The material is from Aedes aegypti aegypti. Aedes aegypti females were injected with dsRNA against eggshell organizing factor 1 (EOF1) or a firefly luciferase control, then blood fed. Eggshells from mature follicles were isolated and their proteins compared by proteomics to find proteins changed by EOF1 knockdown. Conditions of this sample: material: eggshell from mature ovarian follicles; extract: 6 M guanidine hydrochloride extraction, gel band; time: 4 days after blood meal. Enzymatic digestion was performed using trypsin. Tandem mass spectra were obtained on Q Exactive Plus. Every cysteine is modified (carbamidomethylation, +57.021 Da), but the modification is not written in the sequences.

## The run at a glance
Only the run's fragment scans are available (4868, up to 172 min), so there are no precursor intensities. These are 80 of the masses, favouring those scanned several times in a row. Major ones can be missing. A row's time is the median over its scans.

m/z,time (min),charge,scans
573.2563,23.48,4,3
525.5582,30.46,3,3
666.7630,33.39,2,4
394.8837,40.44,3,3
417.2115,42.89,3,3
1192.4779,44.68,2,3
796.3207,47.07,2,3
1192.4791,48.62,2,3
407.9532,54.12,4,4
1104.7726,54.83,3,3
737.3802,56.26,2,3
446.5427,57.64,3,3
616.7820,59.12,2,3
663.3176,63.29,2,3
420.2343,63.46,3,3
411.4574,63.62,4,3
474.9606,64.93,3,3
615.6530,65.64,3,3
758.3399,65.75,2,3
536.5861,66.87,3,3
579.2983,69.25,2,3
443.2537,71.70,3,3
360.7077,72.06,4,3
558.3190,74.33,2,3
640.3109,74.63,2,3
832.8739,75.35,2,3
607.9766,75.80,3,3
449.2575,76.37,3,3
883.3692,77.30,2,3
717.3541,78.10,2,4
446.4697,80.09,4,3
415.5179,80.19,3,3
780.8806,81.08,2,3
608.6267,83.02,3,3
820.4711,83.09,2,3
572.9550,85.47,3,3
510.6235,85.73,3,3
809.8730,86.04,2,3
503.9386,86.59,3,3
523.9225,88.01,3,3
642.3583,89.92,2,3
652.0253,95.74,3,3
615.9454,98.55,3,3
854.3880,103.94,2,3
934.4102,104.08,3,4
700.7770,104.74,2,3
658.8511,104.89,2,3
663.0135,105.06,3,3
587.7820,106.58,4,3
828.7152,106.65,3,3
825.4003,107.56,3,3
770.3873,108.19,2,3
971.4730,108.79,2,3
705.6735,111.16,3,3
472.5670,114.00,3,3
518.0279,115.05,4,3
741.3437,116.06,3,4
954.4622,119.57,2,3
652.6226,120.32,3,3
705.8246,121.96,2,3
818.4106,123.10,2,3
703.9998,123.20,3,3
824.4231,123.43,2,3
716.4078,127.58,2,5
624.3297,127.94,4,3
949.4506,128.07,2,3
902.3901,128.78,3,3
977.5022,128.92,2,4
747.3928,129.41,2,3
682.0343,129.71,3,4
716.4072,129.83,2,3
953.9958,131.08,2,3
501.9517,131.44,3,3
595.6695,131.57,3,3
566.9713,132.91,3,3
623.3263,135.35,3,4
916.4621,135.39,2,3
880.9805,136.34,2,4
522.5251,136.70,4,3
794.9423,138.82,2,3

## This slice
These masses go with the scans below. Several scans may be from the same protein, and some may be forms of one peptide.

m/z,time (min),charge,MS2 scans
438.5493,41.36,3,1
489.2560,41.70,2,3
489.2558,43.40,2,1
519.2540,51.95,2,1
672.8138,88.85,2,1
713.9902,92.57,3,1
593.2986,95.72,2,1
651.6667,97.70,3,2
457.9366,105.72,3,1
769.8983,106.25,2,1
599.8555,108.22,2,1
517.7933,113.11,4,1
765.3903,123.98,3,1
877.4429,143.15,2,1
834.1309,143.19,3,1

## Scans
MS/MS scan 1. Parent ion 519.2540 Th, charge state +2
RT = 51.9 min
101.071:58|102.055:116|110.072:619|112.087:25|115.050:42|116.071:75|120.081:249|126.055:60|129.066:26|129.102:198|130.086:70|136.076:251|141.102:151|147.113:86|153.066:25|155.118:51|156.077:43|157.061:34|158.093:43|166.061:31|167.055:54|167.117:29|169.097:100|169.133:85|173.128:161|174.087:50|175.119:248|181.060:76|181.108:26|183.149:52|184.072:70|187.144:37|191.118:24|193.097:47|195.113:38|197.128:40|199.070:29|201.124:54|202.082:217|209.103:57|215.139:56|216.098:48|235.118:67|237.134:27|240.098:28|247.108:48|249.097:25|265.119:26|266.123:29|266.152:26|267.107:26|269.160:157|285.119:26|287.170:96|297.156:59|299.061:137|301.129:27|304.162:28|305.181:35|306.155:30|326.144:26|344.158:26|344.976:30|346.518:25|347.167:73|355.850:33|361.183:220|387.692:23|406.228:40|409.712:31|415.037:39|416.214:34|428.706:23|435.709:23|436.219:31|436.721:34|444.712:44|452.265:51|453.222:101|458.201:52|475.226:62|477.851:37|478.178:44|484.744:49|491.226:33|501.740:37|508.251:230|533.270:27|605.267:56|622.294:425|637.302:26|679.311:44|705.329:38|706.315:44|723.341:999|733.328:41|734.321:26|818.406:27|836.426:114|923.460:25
Putative IDs:
1) GGSLTNFGER (confidence 99%)
From: Uncharacterized protein (5570483, A0A1S4EYM9)
Interpreted peaks:
y6 723.341
y5 622.294
imm F 120.081
y1 175.119
y4 508.251
y3 361.183
b3 202.082
int(SL-CO) 173.128
imm E 102.055
y7 836.426
y8-H2O²⁺ 453.222
b3-H2O 184.072
b4-H2O 297.156
int(LT) 215.139
y5-NH3 605.267
int(SL) 201.124
a3 174.087
int(TN) 216.098
y6-NH3 706.315
y1-NH3 158.093
b2 115.050
int(LT-H2O) 197.128
y6-H2O 705.329
int(LT-CO) 187.144
b5 416.214
y4-NH3 491.226
y7-H2O²⁺ 409.712
y2 304.162
y3-NH3 344.158
y8 923.460
imm R-NH3 112.087

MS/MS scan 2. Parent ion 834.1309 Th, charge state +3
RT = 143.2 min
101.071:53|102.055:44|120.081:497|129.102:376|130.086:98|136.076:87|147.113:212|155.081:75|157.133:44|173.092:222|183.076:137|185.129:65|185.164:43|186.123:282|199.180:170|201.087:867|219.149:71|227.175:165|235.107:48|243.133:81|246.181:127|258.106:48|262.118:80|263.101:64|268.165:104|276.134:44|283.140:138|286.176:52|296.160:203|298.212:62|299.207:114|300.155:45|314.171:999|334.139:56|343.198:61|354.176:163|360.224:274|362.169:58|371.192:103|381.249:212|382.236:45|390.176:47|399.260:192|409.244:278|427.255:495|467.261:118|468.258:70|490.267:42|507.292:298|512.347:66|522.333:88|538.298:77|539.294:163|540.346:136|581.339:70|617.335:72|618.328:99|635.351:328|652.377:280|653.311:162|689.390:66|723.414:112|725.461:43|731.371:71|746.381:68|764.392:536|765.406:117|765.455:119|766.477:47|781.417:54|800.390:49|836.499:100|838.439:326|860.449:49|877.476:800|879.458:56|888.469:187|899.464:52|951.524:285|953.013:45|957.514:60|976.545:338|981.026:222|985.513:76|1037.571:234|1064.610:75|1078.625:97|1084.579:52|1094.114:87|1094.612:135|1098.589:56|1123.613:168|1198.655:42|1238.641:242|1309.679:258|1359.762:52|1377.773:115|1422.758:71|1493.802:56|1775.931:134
Putative IDs:
1) EALILGKPGQALADFVLEQFNVK (confidence 99%)
From: AAEL007097-PA (AaeL_AAEL007097, A0A1S4FFR2)
Interpreted peaks:
b3 314.171
b2 201.087
y7 877.476
y6 764.392
imm F 120.081
b4 427.255
y1-H2O 129.102
y8 976.545
y5 635.351
y4 507.292
int(GK) 186.123
b4-H2O 409.244
y3 360.224
y11 1309.679
y10 1238.641
y19²⁺ 1037.571
a2 173.092
y18²⁺ 981.026
y1 147.113
b3-H2O 296.160
a4 399.260
y16²⁺ 888.469
int(LI-CO) 199.180
y9 1123.613
int(LI) 227.175
int(PGQA) 354.176
int(PGQ) 283.140
b2-H2O 183.076
y20²⁺ isotope 1094.612
y16 1775.931
y2 246.181
int(PGQAL) 467.261
b14 1377.773
int(LGK) 299.207
int(LEQ) 371.192
y5-NH3 618.328
y1-NH3 130.086
b11 1078.625
b5-H2O 522.333
y20²⁺ 1094.114
int(LE) 243.133
int(FN) 262.118
int(PGQALA) 538.298
int(PG) 155.081
y12 1422.758
y6-H2O 746.381
b14²⁺ 689.390
int(AL) 185.129
int(DF) 263.101
int(ALI) 298.212
y3-NH3 343.198
int(DFV) 362.169
int(ADF) 334.139
y16-H2O²⁺ 879.458
y13 1493.802
imm Q 101.071
b14-H2O 1359.762
a3 286.176
y7-NH3 860.449
int(EQ) 258.106
int(DF-CO) 235.107
int(QFN) 390.176
int(LAD) 300.155
int(QF) 276.134
int(AL-CO) 157.133
a1 102.055
b7 725.461
y4-NH3 490.267

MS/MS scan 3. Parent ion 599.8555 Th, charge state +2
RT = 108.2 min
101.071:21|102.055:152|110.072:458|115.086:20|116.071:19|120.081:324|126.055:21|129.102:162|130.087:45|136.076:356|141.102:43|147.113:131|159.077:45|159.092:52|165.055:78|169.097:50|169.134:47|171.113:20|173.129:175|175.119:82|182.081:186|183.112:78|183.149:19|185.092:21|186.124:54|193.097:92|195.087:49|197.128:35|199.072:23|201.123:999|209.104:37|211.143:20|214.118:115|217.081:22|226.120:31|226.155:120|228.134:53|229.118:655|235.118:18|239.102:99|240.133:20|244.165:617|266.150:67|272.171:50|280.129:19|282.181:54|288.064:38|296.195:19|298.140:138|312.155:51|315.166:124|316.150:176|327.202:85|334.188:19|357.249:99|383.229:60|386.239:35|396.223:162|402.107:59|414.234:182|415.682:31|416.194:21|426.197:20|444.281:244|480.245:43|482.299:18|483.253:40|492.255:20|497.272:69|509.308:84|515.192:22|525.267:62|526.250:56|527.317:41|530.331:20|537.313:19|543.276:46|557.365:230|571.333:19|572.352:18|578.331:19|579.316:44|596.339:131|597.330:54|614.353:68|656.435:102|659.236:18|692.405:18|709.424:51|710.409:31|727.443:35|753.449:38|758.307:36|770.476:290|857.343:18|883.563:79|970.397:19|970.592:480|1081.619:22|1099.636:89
Putative IDs:
1) VESLNVISLPK (confidence 99%)
From: Uncharacterized protein (5570483, A0A1S4EYM9)
Interpreted peaks:
a2 201.123
b2 229.118
y2 244.165
y9 970.592
y7 770.476
y4 444.281
y5 557.365
int(SLNV) 414.234
b3 316.150
y1-H2O 129.102
imm E 102.055
b3-H2O 298.140
y1 147.113
int(SLN) 315.166
y2-H2O 226.155
int(NV) 214.118
y6 656.435
y3 357.249
y10 1099.636
int(LNV) 327.202
y8 883.563
b5-H2O 525.267
b5-NH3 526.250
int(NV-CO) 186.124
int(LN) 228.134
b5 543.276
y1-NH3 130.087
y7-NH3 753.449
int(ES-H2O) 199.072
y10-H2O 1081.619
int(ES) 217.081
int(LP) 211.143
int(LP-CO) 183.149

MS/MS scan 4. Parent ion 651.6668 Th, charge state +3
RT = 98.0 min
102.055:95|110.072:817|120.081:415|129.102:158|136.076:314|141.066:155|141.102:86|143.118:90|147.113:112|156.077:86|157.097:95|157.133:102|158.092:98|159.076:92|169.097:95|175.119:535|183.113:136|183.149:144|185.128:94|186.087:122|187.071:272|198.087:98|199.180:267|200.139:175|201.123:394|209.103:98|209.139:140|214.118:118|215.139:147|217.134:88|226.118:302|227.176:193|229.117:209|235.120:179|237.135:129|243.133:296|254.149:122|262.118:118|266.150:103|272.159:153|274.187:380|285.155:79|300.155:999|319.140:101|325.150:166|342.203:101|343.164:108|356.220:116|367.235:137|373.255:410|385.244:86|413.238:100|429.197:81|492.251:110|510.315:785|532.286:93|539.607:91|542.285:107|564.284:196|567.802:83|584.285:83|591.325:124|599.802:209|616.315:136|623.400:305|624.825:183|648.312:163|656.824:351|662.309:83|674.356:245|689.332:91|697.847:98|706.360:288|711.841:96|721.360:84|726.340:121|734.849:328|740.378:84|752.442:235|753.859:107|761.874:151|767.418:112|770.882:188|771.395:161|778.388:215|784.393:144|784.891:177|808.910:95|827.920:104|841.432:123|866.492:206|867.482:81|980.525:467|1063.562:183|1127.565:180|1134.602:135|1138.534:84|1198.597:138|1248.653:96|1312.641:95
Putative IDs:
1) ADLLEVNAM(ox)NNEIHVVR (confidence 99%)
From: Uncharacterized protein (5570483, A0A1S4EYM9)
Interpreted peaks:
b3 300.155
imm H 110.072
y4 510.315
y1 175.119
y8 980.525
y3 373.255
int(DL-CO) 201.123
y2 274.187
y11²⁺ 656.824
y5 623.400
int(LE) 243.133
y12²⁺ 706.360
b2 187.071
int(LL-CO) 199.180
y12-CH4SO²⁺ 674.356
y6 752.442
int(DL) 229.117
y10²⁺ 599.802
y9²⁺ 564.284
int(LL) 227.176
y13²⁺ 770.882
y9-CH4SO 1063.562
y11-CH4SO²⁺ 624.825
y9 1127.565
int(EVN-H2O) 325.150
y11-NH3²⁺ 648.312
a3 272.159
y13-H2O²⁺ 761.874
int(LE-CO) 215.139
int(HV-CO) 209.139
y10 1198.597
y10-CH4SO 1134.602
int(HV) 237.135
int(NA) 186.087
int(VN) 214.118
int(LLE) 356.220
int(EVN) 343.164
b5 542.285
int(DLL) 342.203
b4 413.238
y1-NH3 158.092
y12-NH3²⁺ 697.847
imm E 102.055
y11 1312.641
y9-CH4SO²⁺ 532.286
a2 159.076
a4 385.244
y10-CH4SO²⁺ 567.802
int(VNA) 285.155

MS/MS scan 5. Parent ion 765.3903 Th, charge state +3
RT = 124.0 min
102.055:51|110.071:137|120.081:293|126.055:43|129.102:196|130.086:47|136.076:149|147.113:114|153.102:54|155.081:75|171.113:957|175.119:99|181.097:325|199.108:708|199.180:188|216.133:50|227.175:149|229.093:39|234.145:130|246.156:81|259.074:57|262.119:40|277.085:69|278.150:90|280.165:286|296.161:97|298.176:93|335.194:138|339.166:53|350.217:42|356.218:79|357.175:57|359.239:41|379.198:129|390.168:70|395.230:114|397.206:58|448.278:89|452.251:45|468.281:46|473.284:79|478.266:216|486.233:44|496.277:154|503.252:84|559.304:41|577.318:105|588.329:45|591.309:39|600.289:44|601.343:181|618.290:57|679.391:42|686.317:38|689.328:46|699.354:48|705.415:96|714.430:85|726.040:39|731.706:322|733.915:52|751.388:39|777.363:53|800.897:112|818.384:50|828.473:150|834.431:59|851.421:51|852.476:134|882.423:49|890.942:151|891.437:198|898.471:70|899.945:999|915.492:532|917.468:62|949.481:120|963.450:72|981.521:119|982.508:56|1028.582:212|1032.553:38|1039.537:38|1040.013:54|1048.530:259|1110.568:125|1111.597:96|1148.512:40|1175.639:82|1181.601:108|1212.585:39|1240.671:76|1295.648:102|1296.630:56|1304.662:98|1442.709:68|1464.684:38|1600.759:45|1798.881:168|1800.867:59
Putative IDs:
1) TPPTVPTGTFNAEEFKELTSK (confidence 99%)
From: Uncharacterized protein (5570483, A0A1S4EYM9)
Interpreted peaks:
y16²⁺ 899.945
a2 171.113
b2 199.108
b2-H2O 181.097
y20³⁺ 731.706
imm F 120.081
int(PTV-H2O) 280.165
y19²⁺ 1048.530
b5-H2O 478.266
y16-NH3²⁺ 891.437
y1-H2O 129.102
y16 1798.881
b5 496.277
y16-H2O²⁺ 890.942
y3 335.194
y7 852.476
y2 234.145
b4-H2O 379.198
y9 1110.568
y17²⁺ 949.481
y8 981.521
y1 147.113
int(PPTV) 395.230
y14²⁺ 800.897
y10 1181.601
y5 577.318
y11 1295.648
b3 296.161
y6 705.415
int(PTV) 298.176
b3-H2O 278.150
y4 448.278
y12 1442.709
b9-H2O 834.431
b4 397.206
int(PTGT) 357.175
int(PTGTFN) 618.290
y19-NH3²⁺ 1040.013
y15²⁺ 851.421
imm E 102.055
y2-H2O 216.133
y19³⁺ 699.354
y1-NH3 130.086
a5 468.281
y5-H2O 559.304
int(FN) 262.119
y10²⁺ 591.309
y19-H2O²⁺ 1039.537

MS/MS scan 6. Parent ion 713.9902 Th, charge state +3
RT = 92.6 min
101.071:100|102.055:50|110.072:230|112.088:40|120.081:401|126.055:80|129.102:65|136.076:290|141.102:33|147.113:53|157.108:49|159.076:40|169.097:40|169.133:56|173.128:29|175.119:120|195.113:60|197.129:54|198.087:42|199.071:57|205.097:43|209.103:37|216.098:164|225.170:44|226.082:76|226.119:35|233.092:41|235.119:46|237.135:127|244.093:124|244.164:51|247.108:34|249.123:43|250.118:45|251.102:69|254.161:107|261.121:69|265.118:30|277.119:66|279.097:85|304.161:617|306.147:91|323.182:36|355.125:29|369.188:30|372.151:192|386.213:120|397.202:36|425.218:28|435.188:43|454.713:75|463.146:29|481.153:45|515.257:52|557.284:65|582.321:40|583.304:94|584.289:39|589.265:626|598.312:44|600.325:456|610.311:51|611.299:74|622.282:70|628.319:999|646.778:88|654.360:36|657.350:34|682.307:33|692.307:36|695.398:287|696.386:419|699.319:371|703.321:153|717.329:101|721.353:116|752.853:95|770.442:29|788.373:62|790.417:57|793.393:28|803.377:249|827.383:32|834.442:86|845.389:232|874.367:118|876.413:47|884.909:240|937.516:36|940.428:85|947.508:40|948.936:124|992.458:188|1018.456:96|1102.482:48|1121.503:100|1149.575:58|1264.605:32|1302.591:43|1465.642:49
Putative IDs:
1) NEQYTVLDGPDDRFADER (confidence 99%)
From: AAEL007097-PA (AaeL_AAEL007097, A0A1S4FFR2)
Interpreted peaks:
y10²⁺ 589.265
y2 304.161
imm F 120.081
imm Y 136.076
y14²⁺ 803.377
y15²⁺ 884.909
b3 372.151
a2 216.098
y12²⁺ 703.321
y16²⁺ 948.936
b2 244.093
y1 175.119
imm Q 101.071
y13²⁺ 752.853
y11²⁺ 646.778
y16-NH3²⁺ 940.428
b2-H2O 226.082
y7²⁺ 454.713
imm E 102.055
y1-H2O 157.108
y9-H2O 1102.482
imm R-NH3 112.088
y6²⁺ 397.202
b3-NH3 355.125
y6 793.393

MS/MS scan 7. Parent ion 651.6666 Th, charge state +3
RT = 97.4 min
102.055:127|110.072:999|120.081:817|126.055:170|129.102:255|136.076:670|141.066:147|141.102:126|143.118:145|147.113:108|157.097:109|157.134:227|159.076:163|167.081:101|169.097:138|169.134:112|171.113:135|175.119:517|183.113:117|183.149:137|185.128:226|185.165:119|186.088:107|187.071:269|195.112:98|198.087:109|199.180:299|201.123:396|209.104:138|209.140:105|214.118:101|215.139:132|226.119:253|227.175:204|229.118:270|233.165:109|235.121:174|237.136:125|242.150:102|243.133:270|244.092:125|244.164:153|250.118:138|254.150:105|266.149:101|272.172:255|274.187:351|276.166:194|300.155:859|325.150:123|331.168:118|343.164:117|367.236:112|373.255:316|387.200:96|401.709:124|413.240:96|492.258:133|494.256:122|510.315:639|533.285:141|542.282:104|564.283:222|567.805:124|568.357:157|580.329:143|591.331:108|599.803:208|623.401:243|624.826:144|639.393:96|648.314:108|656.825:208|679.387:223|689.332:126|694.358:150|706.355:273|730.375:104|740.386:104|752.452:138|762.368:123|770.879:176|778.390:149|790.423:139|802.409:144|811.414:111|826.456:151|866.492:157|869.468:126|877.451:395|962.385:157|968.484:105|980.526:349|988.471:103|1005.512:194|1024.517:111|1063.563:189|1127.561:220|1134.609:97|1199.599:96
The same precursor as scan 4. Shared peaks include scan 4's y5, y8, y9, y9²⁺, y10²⁺, y11²⁺, y12²⁺ and y13²⁺.
Putative IDs:
1) ADLLEVNAM(ox)NNEIHVVR (confidence 99%)
From: Uncharacterized protein (5570483, A0A1S4EYM9)
Interpreted peaks:
imm H 110.072
b3 300.155
y4 510.315
y1 175.119
y2 274.187
y8 980.526
y3 373.255
y12²⁺ 706.355
b2 187.071
y5 623.401
y9²⁺ 564.283
y9 1127.561
y10²⁺ 599.803
y11²⁺ 656.825
y9-CH4SO 1063.563
y13²⁺ 770.879
a2 159.076
y11-CH4SO²⁺ 624.826
imm E 102.055
y10-CH4SO²⁺ 567.805
y13-NH3²⁺ 762.368
y11-NH3²⁺ 648.314
b5 542.282
b4 413.240
Looks chimeric with: AIIQSGSIFNPR (2+, m/z 651.86): b2 185.128, y2 272.172, y4 533.285, y7 790.423, y8 877.451, y9 1005.512

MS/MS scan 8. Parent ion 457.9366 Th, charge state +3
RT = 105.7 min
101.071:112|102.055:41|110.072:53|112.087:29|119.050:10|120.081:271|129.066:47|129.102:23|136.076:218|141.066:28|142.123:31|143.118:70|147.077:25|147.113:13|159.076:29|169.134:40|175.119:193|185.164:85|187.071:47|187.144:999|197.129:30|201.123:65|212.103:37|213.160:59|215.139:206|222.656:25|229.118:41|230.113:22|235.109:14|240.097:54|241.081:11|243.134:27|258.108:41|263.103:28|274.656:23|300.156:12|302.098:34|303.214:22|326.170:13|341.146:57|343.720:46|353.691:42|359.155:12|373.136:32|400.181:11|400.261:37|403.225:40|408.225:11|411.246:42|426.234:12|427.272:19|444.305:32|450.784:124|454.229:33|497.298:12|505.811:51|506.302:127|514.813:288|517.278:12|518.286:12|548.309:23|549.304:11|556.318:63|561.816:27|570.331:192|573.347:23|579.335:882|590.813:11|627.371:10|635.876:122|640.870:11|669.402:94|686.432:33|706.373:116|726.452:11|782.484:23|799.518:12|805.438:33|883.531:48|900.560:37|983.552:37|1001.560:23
Putative IDs:
1) TLEQTILELRR (confidence 99%)
From: Uncharacterized protein (5570483, A0A1S4EYM9)
Interpreted peaks:
a2 187.144
y9²⁺ 579.335
y8²⁺ 514.813
b2 215.139
y1 175.119
y9-H2O²⁺ 570.331
y8-NH3²⁺ 506.302
y7²⁺ 450.784
y10²⁺ 635.876
imm Q 101.071
y5-NH3 669.402
y4-NH3 556.318
int(EQT-H2O) 341.146
int(EQ-H2O) 240.097
y8-H2O²⁺ 505.811
y7-NH3 883.531
y5²⁺ 343.720
imm E 102.055
int(EQ) 258.108
y6²⁺ 400.261
int(QT-H2O) 212.103
y7 900.560
b4-H2O 454.229
y5 686.432
y3 444.305
b2-H2O 197.129
imm R-NH3 112.087
int(LE) 243.134
y3²⁺ 222.656
y6-NH3 782.484
y4 573.347
int(QT) 230.113
b3-H2O 326.170
int(EQT) 359.155
y6 799.518

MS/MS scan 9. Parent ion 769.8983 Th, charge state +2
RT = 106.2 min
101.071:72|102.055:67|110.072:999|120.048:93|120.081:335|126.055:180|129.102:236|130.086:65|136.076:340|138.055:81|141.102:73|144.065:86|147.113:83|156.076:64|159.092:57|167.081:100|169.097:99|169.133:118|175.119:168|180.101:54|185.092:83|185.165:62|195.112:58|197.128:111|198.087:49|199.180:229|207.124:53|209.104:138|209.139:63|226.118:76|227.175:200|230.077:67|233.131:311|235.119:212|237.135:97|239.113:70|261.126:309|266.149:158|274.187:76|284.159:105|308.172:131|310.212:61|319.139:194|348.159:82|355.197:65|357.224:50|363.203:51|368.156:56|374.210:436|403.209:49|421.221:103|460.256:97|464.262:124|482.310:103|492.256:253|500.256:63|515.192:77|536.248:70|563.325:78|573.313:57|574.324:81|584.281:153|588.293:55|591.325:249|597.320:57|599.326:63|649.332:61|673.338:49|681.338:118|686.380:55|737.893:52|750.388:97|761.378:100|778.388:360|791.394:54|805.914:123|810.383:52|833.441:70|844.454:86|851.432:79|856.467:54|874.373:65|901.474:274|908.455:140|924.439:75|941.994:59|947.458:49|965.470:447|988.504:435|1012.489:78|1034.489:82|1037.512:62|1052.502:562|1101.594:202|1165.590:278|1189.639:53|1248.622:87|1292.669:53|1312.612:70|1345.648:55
Putative IDs:
1) LLM(ox)LSGGTTLDM(ox)VR (confidence 99%)
From: AAEL007097-PA (AaeL_AAEL007097, A0A1S4FFR2)
Interpreted peaks:
y10 1052.502
y9 965.470
b3 374.210
y10-CH4SO 988.504
y11 1165.590
y9-CH4SO 901.474
a2 199.180
y11-CH4SO 1101.594
b2 227.175
y1 175.119
y8 908.455
y3 421.221
precursor-NH3²⁺ 761.378
y6 750.388
y12-CH4SO 1248.622
y8-CH4SO 844.454
int(M(ox)LS) 348.159
y10-H2O 1034.489
b5 574.324
y7 851.432
y2 274.187
y4 536.248
y12 1312.612
b3-CH4SO 310.212
y5 649.332
y6-CH4SO 686.380
y3-CH4SO 357.224
y9-H2O 947.458
y3-H2O 403.209

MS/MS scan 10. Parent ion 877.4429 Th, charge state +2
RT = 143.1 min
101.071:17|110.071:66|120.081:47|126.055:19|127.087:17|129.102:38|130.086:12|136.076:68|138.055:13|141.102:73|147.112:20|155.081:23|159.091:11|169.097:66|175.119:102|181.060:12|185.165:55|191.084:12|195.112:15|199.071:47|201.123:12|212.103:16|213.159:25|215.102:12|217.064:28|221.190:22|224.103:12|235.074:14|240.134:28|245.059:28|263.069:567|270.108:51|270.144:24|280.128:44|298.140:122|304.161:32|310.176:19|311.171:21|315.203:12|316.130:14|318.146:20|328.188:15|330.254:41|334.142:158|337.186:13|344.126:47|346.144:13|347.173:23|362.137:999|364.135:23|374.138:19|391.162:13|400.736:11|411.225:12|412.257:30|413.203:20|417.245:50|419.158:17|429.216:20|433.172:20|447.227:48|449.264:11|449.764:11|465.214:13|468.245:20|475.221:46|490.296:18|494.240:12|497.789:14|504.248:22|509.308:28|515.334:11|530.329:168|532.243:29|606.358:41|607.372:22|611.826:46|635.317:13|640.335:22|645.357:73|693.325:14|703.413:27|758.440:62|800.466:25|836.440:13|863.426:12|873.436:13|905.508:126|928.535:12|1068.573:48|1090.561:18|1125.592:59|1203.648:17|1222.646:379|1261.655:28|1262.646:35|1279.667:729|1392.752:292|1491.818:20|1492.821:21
Putative IDs:
1) M(ox)DVIGPGYFIDILER (confidence 99%)
From: AAEL007097-PA (AaeL_AAEL007097, A0A1S4FFR2)
Interpreted peaks:
b3 362.137
y11 1279.667
b2 263.069
y10 1222.646
y12 1392.752
y4 530.329
a3 334.142
y7 905.508
b3-CH4SO 298.140
y1 175.119
y5 645.357
imm Y 136.076
y6 758.440
y9 1125.592
int(VI-CO) 185.165
y3 417.245
a4 447.227
y8 1068.573
b3-H2O 344.126
imm F 120.081
b2-CH4SO 199.071
y10²⁺ 611.826
b4 475.221
y11-NH3 1262.646
y2 304.161
b5 532.243
b2-H2O 245.059
y11-H2O 1261.655
int(VI) 213.159
int(GP) 155.081
a5 504.248
y11²⁺ 640.335
y13 isotope 1492.821
int(PGY) 318.146
b5-CH4SO 468.245
y13 1491.818
int(GP-CO) 127.087
int(GPG) 212.103
int(DVI) 328.188
int(PGYFID) 693.325
a2 235.074
int(PGYF) 465.214
int(DV) 215.102
b4-CH4SO 411.225

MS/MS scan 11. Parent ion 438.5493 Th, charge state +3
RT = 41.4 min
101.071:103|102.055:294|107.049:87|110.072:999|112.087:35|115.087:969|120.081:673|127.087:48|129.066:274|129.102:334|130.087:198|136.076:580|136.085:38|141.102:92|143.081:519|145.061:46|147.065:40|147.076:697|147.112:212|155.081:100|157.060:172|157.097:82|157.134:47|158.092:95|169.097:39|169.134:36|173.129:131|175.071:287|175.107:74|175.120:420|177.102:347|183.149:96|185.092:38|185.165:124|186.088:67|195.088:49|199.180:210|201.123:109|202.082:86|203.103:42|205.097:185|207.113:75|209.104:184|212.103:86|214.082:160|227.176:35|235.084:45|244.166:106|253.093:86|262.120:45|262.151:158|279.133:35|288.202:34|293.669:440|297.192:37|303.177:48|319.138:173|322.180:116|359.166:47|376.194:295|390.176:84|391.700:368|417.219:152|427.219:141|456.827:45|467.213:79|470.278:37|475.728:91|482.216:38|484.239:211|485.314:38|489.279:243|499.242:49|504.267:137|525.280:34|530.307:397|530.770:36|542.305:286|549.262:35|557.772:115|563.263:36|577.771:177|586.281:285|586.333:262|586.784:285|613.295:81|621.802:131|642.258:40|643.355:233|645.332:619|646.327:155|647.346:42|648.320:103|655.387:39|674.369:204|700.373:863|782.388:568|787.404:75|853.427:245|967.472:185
Putative IDs:
1) AAGFNAHDLNQR (confidence 99%)
From: AAEL004699-PA (AaeL_AAEL004699, A0A1S4F8N2)
Interpreted peaks:
imm H 110.072
a2 115.087
imm F 120.081
y5 645.332
y6 782.388
b2 143.081
y1 175.120
y4 530.307
y6²⁺ 391.700
int(GF-CO) 177.102
y10²⁺ isotope 586.784
y10²⁺ 586.281
int(AG) 129.066
y7 853.427
y8²⁺ 484.239
int(GF) 205.097
y8 967.472
int(AH) 209.104
y10-NH3²⁺ 577.771
int(GFN) 319.138
y3 417.219
y7²⁺ 427.219
y11²⁺ 621.802
y9²⁺ 557.772
imm Q 101.071
y1-NH3 158.092
y8-NH3²⁺ 475.728
int(HD) 253.093
int(AGFN) 390.176
y11-NH3²⁺ 613.295
int(NA) 186.088
y2 303.177
int(FN) 262.120
imm R-NH3 112.087
y9-NH3²⁺ 549.262

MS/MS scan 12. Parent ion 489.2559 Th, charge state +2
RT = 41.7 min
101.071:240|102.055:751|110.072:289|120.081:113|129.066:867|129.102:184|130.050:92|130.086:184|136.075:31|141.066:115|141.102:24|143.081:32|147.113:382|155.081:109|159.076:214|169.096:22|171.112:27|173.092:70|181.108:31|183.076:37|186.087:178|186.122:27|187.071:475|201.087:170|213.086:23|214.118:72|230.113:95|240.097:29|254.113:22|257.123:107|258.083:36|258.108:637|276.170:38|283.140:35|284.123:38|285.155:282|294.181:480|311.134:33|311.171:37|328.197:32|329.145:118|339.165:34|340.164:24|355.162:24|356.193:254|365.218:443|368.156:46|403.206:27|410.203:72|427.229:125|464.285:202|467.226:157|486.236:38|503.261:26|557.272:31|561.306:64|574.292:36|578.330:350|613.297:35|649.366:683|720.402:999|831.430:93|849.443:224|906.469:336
Putative IDs:
1) AGEAANVAFK (confidence 99%)
From: Rhodanese domain-containing protein (5567023, A0A1S4FBL6)
Interpreted peaks:
y7 720.402
b2 129.066
imm E 102.055
y6 649.366
b3 258.108
y2 294.181
int(GE) 187.071
y3 365.218
y1 147.113
y5 578.330
y9 906.469
int(ANV) 285.155
int(AANV) 356.193
a2 101.071
y8 849.443
int(GE-CO) 159.076
y4 464.285
y1-H2O 129.102
y1-NH3 130.086
int(AN) 186.087
int(EA) 201.087
b4 329.145
imm F 120.081
int(AAN) 257.123
a3 230.113
y8-H2O 831.430
int(NV) 214.118
int(EA-CO) 173.092
y5-NH3 561.306
y2-H2O 276.170
int(EA-H2O) 183.076
b7 613.297
b4-H2O 311.134
int(AA) 143.081
b3-H2O 240.097
int(NV-CO) 186.122
int(VA) 171.112

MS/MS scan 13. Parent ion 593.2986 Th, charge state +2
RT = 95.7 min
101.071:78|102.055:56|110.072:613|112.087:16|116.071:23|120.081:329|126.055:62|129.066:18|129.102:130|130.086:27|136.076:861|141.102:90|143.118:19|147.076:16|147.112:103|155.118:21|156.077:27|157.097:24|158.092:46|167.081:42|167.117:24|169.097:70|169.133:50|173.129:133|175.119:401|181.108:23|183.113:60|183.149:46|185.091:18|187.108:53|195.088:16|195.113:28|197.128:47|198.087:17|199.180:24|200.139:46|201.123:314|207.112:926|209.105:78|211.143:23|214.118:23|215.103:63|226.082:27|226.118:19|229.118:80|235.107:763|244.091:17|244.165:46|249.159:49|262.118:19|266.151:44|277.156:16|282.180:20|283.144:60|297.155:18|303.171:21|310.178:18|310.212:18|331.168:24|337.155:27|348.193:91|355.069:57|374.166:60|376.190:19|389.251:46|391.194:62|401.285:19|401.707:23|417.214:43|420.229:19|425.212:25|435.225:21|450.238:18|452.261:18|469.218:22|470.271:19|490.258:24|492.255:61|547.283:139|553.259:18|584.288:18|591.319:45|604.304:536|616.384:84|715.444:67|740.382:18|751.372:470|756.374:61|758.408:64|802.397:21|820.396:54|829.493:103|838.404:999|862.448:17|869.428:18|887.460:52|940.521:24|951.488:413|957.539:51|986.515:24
Putative IDs:
1) AYLSFGGVTDR (confidence 99%)
From: Trypsin 5G1 (AAEL013712, P29787)
Interpreted peaks:
y8 838.404
a2 207.112
imm Y 136.076
b2 235.107
y6 604.304
y7 751.372
y9 951.488
y1 175.119
imm F 120.081
int(LS) 201.123
y5 547.283
int(LS-CO) 173.129
int(GV-CO) 129.102
b3 348.193
y3 391.194
int(LS-H2O) 183.113
y3-NH3 374.166
y8-H2O 820.396
int(YL-CO) 249.159
y1-NH3 158.092
b4-H2O 417.214
int(GV) 157.097
y4 490.258
int(GGV) 214.118
b4 435.225
int(FGG) 262.118
y7²⁺ 376.190
precursor-H2O²⁺ 584.288
int(YL) 277.156
imm R-NH3 112.087

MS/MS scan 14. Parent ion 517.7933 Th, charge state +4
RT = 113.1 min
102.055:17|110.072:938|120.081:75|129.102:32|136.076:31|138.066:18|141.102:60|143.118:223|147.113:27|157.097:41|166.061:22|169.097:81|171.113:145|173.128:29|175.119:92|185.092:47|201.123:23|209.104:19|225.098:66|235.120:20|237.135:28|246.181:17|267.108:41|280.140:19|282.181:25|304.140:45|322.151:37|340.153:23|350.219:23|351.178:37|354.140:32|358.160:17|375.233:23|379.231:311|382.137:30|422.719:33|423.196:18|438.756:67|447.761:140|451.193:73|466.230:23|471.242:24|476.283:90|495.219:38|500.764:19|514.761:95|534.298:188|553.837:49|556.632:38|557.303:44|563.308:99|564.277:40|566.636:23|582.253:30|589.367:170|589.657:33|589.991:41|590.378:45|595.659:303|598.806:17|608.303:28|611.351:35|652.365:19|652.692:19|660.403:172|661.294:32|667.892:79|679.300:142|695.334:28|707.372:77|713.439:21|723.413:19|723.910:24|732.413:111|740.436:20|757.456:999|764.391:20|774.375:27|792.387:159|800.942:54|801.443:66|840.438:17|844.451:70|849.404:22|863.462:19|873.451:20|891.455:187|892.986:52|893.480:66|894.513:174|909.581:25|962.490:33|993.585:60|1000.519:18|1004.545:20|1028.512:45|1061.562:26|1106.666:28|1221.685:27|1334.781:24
Putative IDs:
1) LGIPSHELDIVHPALTTVR (confidence 99%)
From: AAEL007097-PA (AaeL_AAEL007097, A0A1S4FFR2)
Interpreted peaks:
y7 757.456
imm H 110.072
y7²⁺ 379.231
y16³⁺ 595.659
a2 143.118
y14³⁺ 534.298
y8 894.513
y6 660.403
y5 589.367
b2 171.113
int(PSHELD) 679.300
y8²⁺ 447.761
y13²⁺ 732.413
y15³⁺ 563.308
y1 175.119
y4 476.283
int(PA) 169.097
y12²⁺ 667.892
int(PSHE) 451.193
y15²⁺ 844.451
y8-H2O²⁺ 438.756
y16²⁺ isotope 893.480
int(SH) 225.098
y14²⁺ isotope 801.443
int(PA-CO) 141.102
y9 993.585
y14²⁺ 800.942
y16²⁺ 892.986
y10²⁺ 553.837
int(PS) 185.092
int(PSH-H2O) 304.140
int(PS-CO) 157.097
int(HE) 267.108
int(PSHEL) 564.277
int(HELD) 495.219
int(PSH) 322.151
y11²⁺ 611.351
b9 962.490
int(SHE) 354.140
int(TV-CO) 173.128
int(VH) 237.135
y10 1106.666
y11 1221.685
int(PAL) 282.181
y12 1334.781
int(ELDI) 471.242
y13-H2O²⁺ isotope 723.910
int(IVH) 350.219
y3 375.233
int(TV) 201.123
int(HP) 235.120
y7-NH3 740.436
y18³⁺ 652.365
y13-H2O²⁺ 723.413
int(ELD) 358.160
imm E 102.055

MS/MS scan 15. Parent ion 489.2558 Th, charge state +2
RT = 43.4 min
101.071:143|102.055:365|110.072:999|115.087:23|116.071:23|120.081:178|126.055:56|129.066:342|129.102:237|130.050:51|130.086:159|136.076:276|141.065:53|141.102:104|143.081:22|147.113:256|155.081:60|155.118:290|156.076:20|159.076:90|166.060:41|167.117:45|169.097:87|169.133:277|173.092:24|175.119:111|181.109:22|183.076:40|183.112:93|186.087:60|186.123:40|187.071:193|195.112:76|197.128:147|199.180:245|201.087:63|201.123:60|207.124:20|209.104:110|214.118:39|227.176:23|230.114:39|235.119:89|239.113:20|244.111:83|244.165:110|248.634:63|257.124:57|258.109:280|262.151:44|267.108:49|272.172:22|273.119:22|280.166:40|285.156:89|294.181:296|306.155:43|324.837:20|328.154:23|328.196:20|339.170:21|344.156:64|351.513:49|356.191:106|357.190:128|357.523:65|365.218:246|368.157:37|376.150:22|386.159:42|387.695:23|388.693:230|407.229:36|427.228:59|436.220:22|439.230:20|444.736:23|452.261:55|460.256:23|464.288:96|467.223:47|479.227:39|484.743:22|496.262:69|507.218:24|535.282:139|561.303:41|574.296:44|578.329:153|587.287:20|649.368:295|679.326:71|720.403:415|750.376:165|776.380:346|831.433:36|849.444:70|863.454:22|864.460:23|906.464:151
Same precursor as scan 12, but 2 min later. The peaks in common include scan 12's y2, y3, y4, y5, y6, y7, y8 and y9.
Putative IDs:
1) AGEAANVAFK (confidence 99%)
From: Rhodanese domain-containing protein (5567023, A0A1S4FBL6)
Interpreted peaks:
y7 720.403
imm E 102.055
b2 129.066
y2 294.181
y6 649.368
b3 258.109
y1 147.113
y3 365.218
y1-H2O 129.102
imm F 120.081
y1-NH3 130.086
y5 578.329
y9 906.464
a2 101.071
int(AANV) 356.191
y4 464.288
int(ANV) 285.156
y8 849.444
int(AAN) 257.124
y5-NH3 561.303
a3 230.114
y8-H2O 831.433
y9-H2O²⁺ 444.736

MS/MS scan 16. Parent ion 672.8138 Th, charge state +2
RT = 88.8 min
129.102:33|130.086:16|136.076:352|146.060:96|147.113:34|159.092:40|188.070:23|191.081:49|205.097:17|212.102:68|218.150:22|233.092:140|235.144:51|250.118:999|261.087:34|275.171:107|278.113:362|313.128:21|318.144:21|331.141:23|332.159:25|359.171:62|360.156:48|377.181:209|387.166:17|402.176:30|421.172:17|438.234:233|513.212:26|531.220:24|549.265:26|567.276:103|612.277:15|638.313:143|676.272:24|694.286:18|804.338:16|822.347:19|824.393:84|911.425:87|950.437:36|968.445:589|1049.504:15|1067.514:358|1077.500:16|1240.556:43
Putative IDs:
1) NYVGSWAEYGAK (confidence 99%)
From: Rhodanese domain-containing protein (5567023, A0A1S4FBL6)
Interpreted peaks:
a2 250.118
y9 968.445
b2 278.113
y10 1067.514
imm Y 136.076
y4 438.234
b3 377.181
y6 638.313
y3 275.171
y5 567.276
y8 911.425
y7 824.393
b3-H2O 359.171
b3-NH3 360.156
imm W 159.092
y9-H2O 950.437
b2-NH3 261.087
y1 147.113
y1-H2O 129.102
int(GSWA) 402.176
y5-H2O 549.265
int(GSW) 331.141
y2 218.150
int(GSW-H2O) 313.128
int(WAE) 387.166
int(AEYG) 421.172
y1-NH3 130.086
y10-H2O 1049.504

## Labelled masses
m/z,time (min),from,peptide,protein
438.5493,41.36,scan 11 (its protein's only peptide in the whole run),AAGFNAHDLNQR,AAEL004699-PA (A0A1S4F8N2) (rests on one peptide)
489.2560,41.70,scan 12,AGEAANVAFK,Rhodanese domain-containing protein (A0A1S4FBL6)
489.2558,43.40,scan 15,AGEAANVAFK,Rhodanese domain-containing protein (A0A1S4FBL6)
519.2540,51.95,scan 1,GGSLTNFGER,Uncharacterized protein (A0A1S4EYM9)
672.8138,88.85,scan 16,NYVGSWAEYGAK,Rhodanese domain-containing protein (A0A1S4FBL6)
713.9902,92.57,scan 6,NEQYTVLDGPDDRFADER,AAEL007097-PA (A0A1S4FFR2)
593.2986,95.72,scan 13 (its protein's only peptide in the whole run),AYLSFGGVTDR,AAEL013712 (rests on one peptide)
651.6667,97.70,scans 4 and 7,ADLLEVNAM(ox)NNEIHVVR,Uncharacterized protein (A0A1S4EYM9)
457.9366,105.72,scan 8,TLEQTILELRR,Uncharacterized protein (A0A1S4EYM9)
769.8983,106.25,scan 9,LLM(ox)LSGGTTLDM(ox)VR,AAEL007097-PA (A0A1S4FFR2)
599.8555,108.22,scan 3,VESLNVISLPK,Uncharacterized protein (A0A1S4EYM9)
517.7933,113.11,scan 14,LGIPSHELDIVHPALTTVR,AAEL007097-PA (A0A1S4FFR2)
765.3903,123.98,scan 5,TPPTVPTGTFNAEEFKELTSK,Uncharacterized protein (A0A1S4EYM9)
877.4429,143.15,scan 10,M(ox)DVIGPGYFIDILER,AAEL007097-PA (A0A1S4FFR2)
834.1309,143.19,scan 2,EALILGKPGQALADFVLEQFNVK,AAEL007097-PA (A0A1S4FFR2)

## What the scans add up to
- Scans 1, 3, 4, 5, 7 and 8: 5 peptides of Uncharacterized protein (5570483, A0A1S4EYM9). These scans cover residues 57-66, 91-107, 176-186, 340-360 and 388-398 of its 424 residues.
- Scans 2, 6, 9, 10 and 14: 5 peptides of AAEL007097-PA (AaeL_AAEL007097, A0A1S4FFR2). These scans cover residues 85-103, 128-145, 211-225, 230-252 and 279-292 of its 319 residues.
- Scans 12, 15 and 16: 2 peptides of Rhodanese domain-containing protein (5567023, A0A1S4FBL6). These scans cover residues 135-144 and 152-163 of its 172 residues.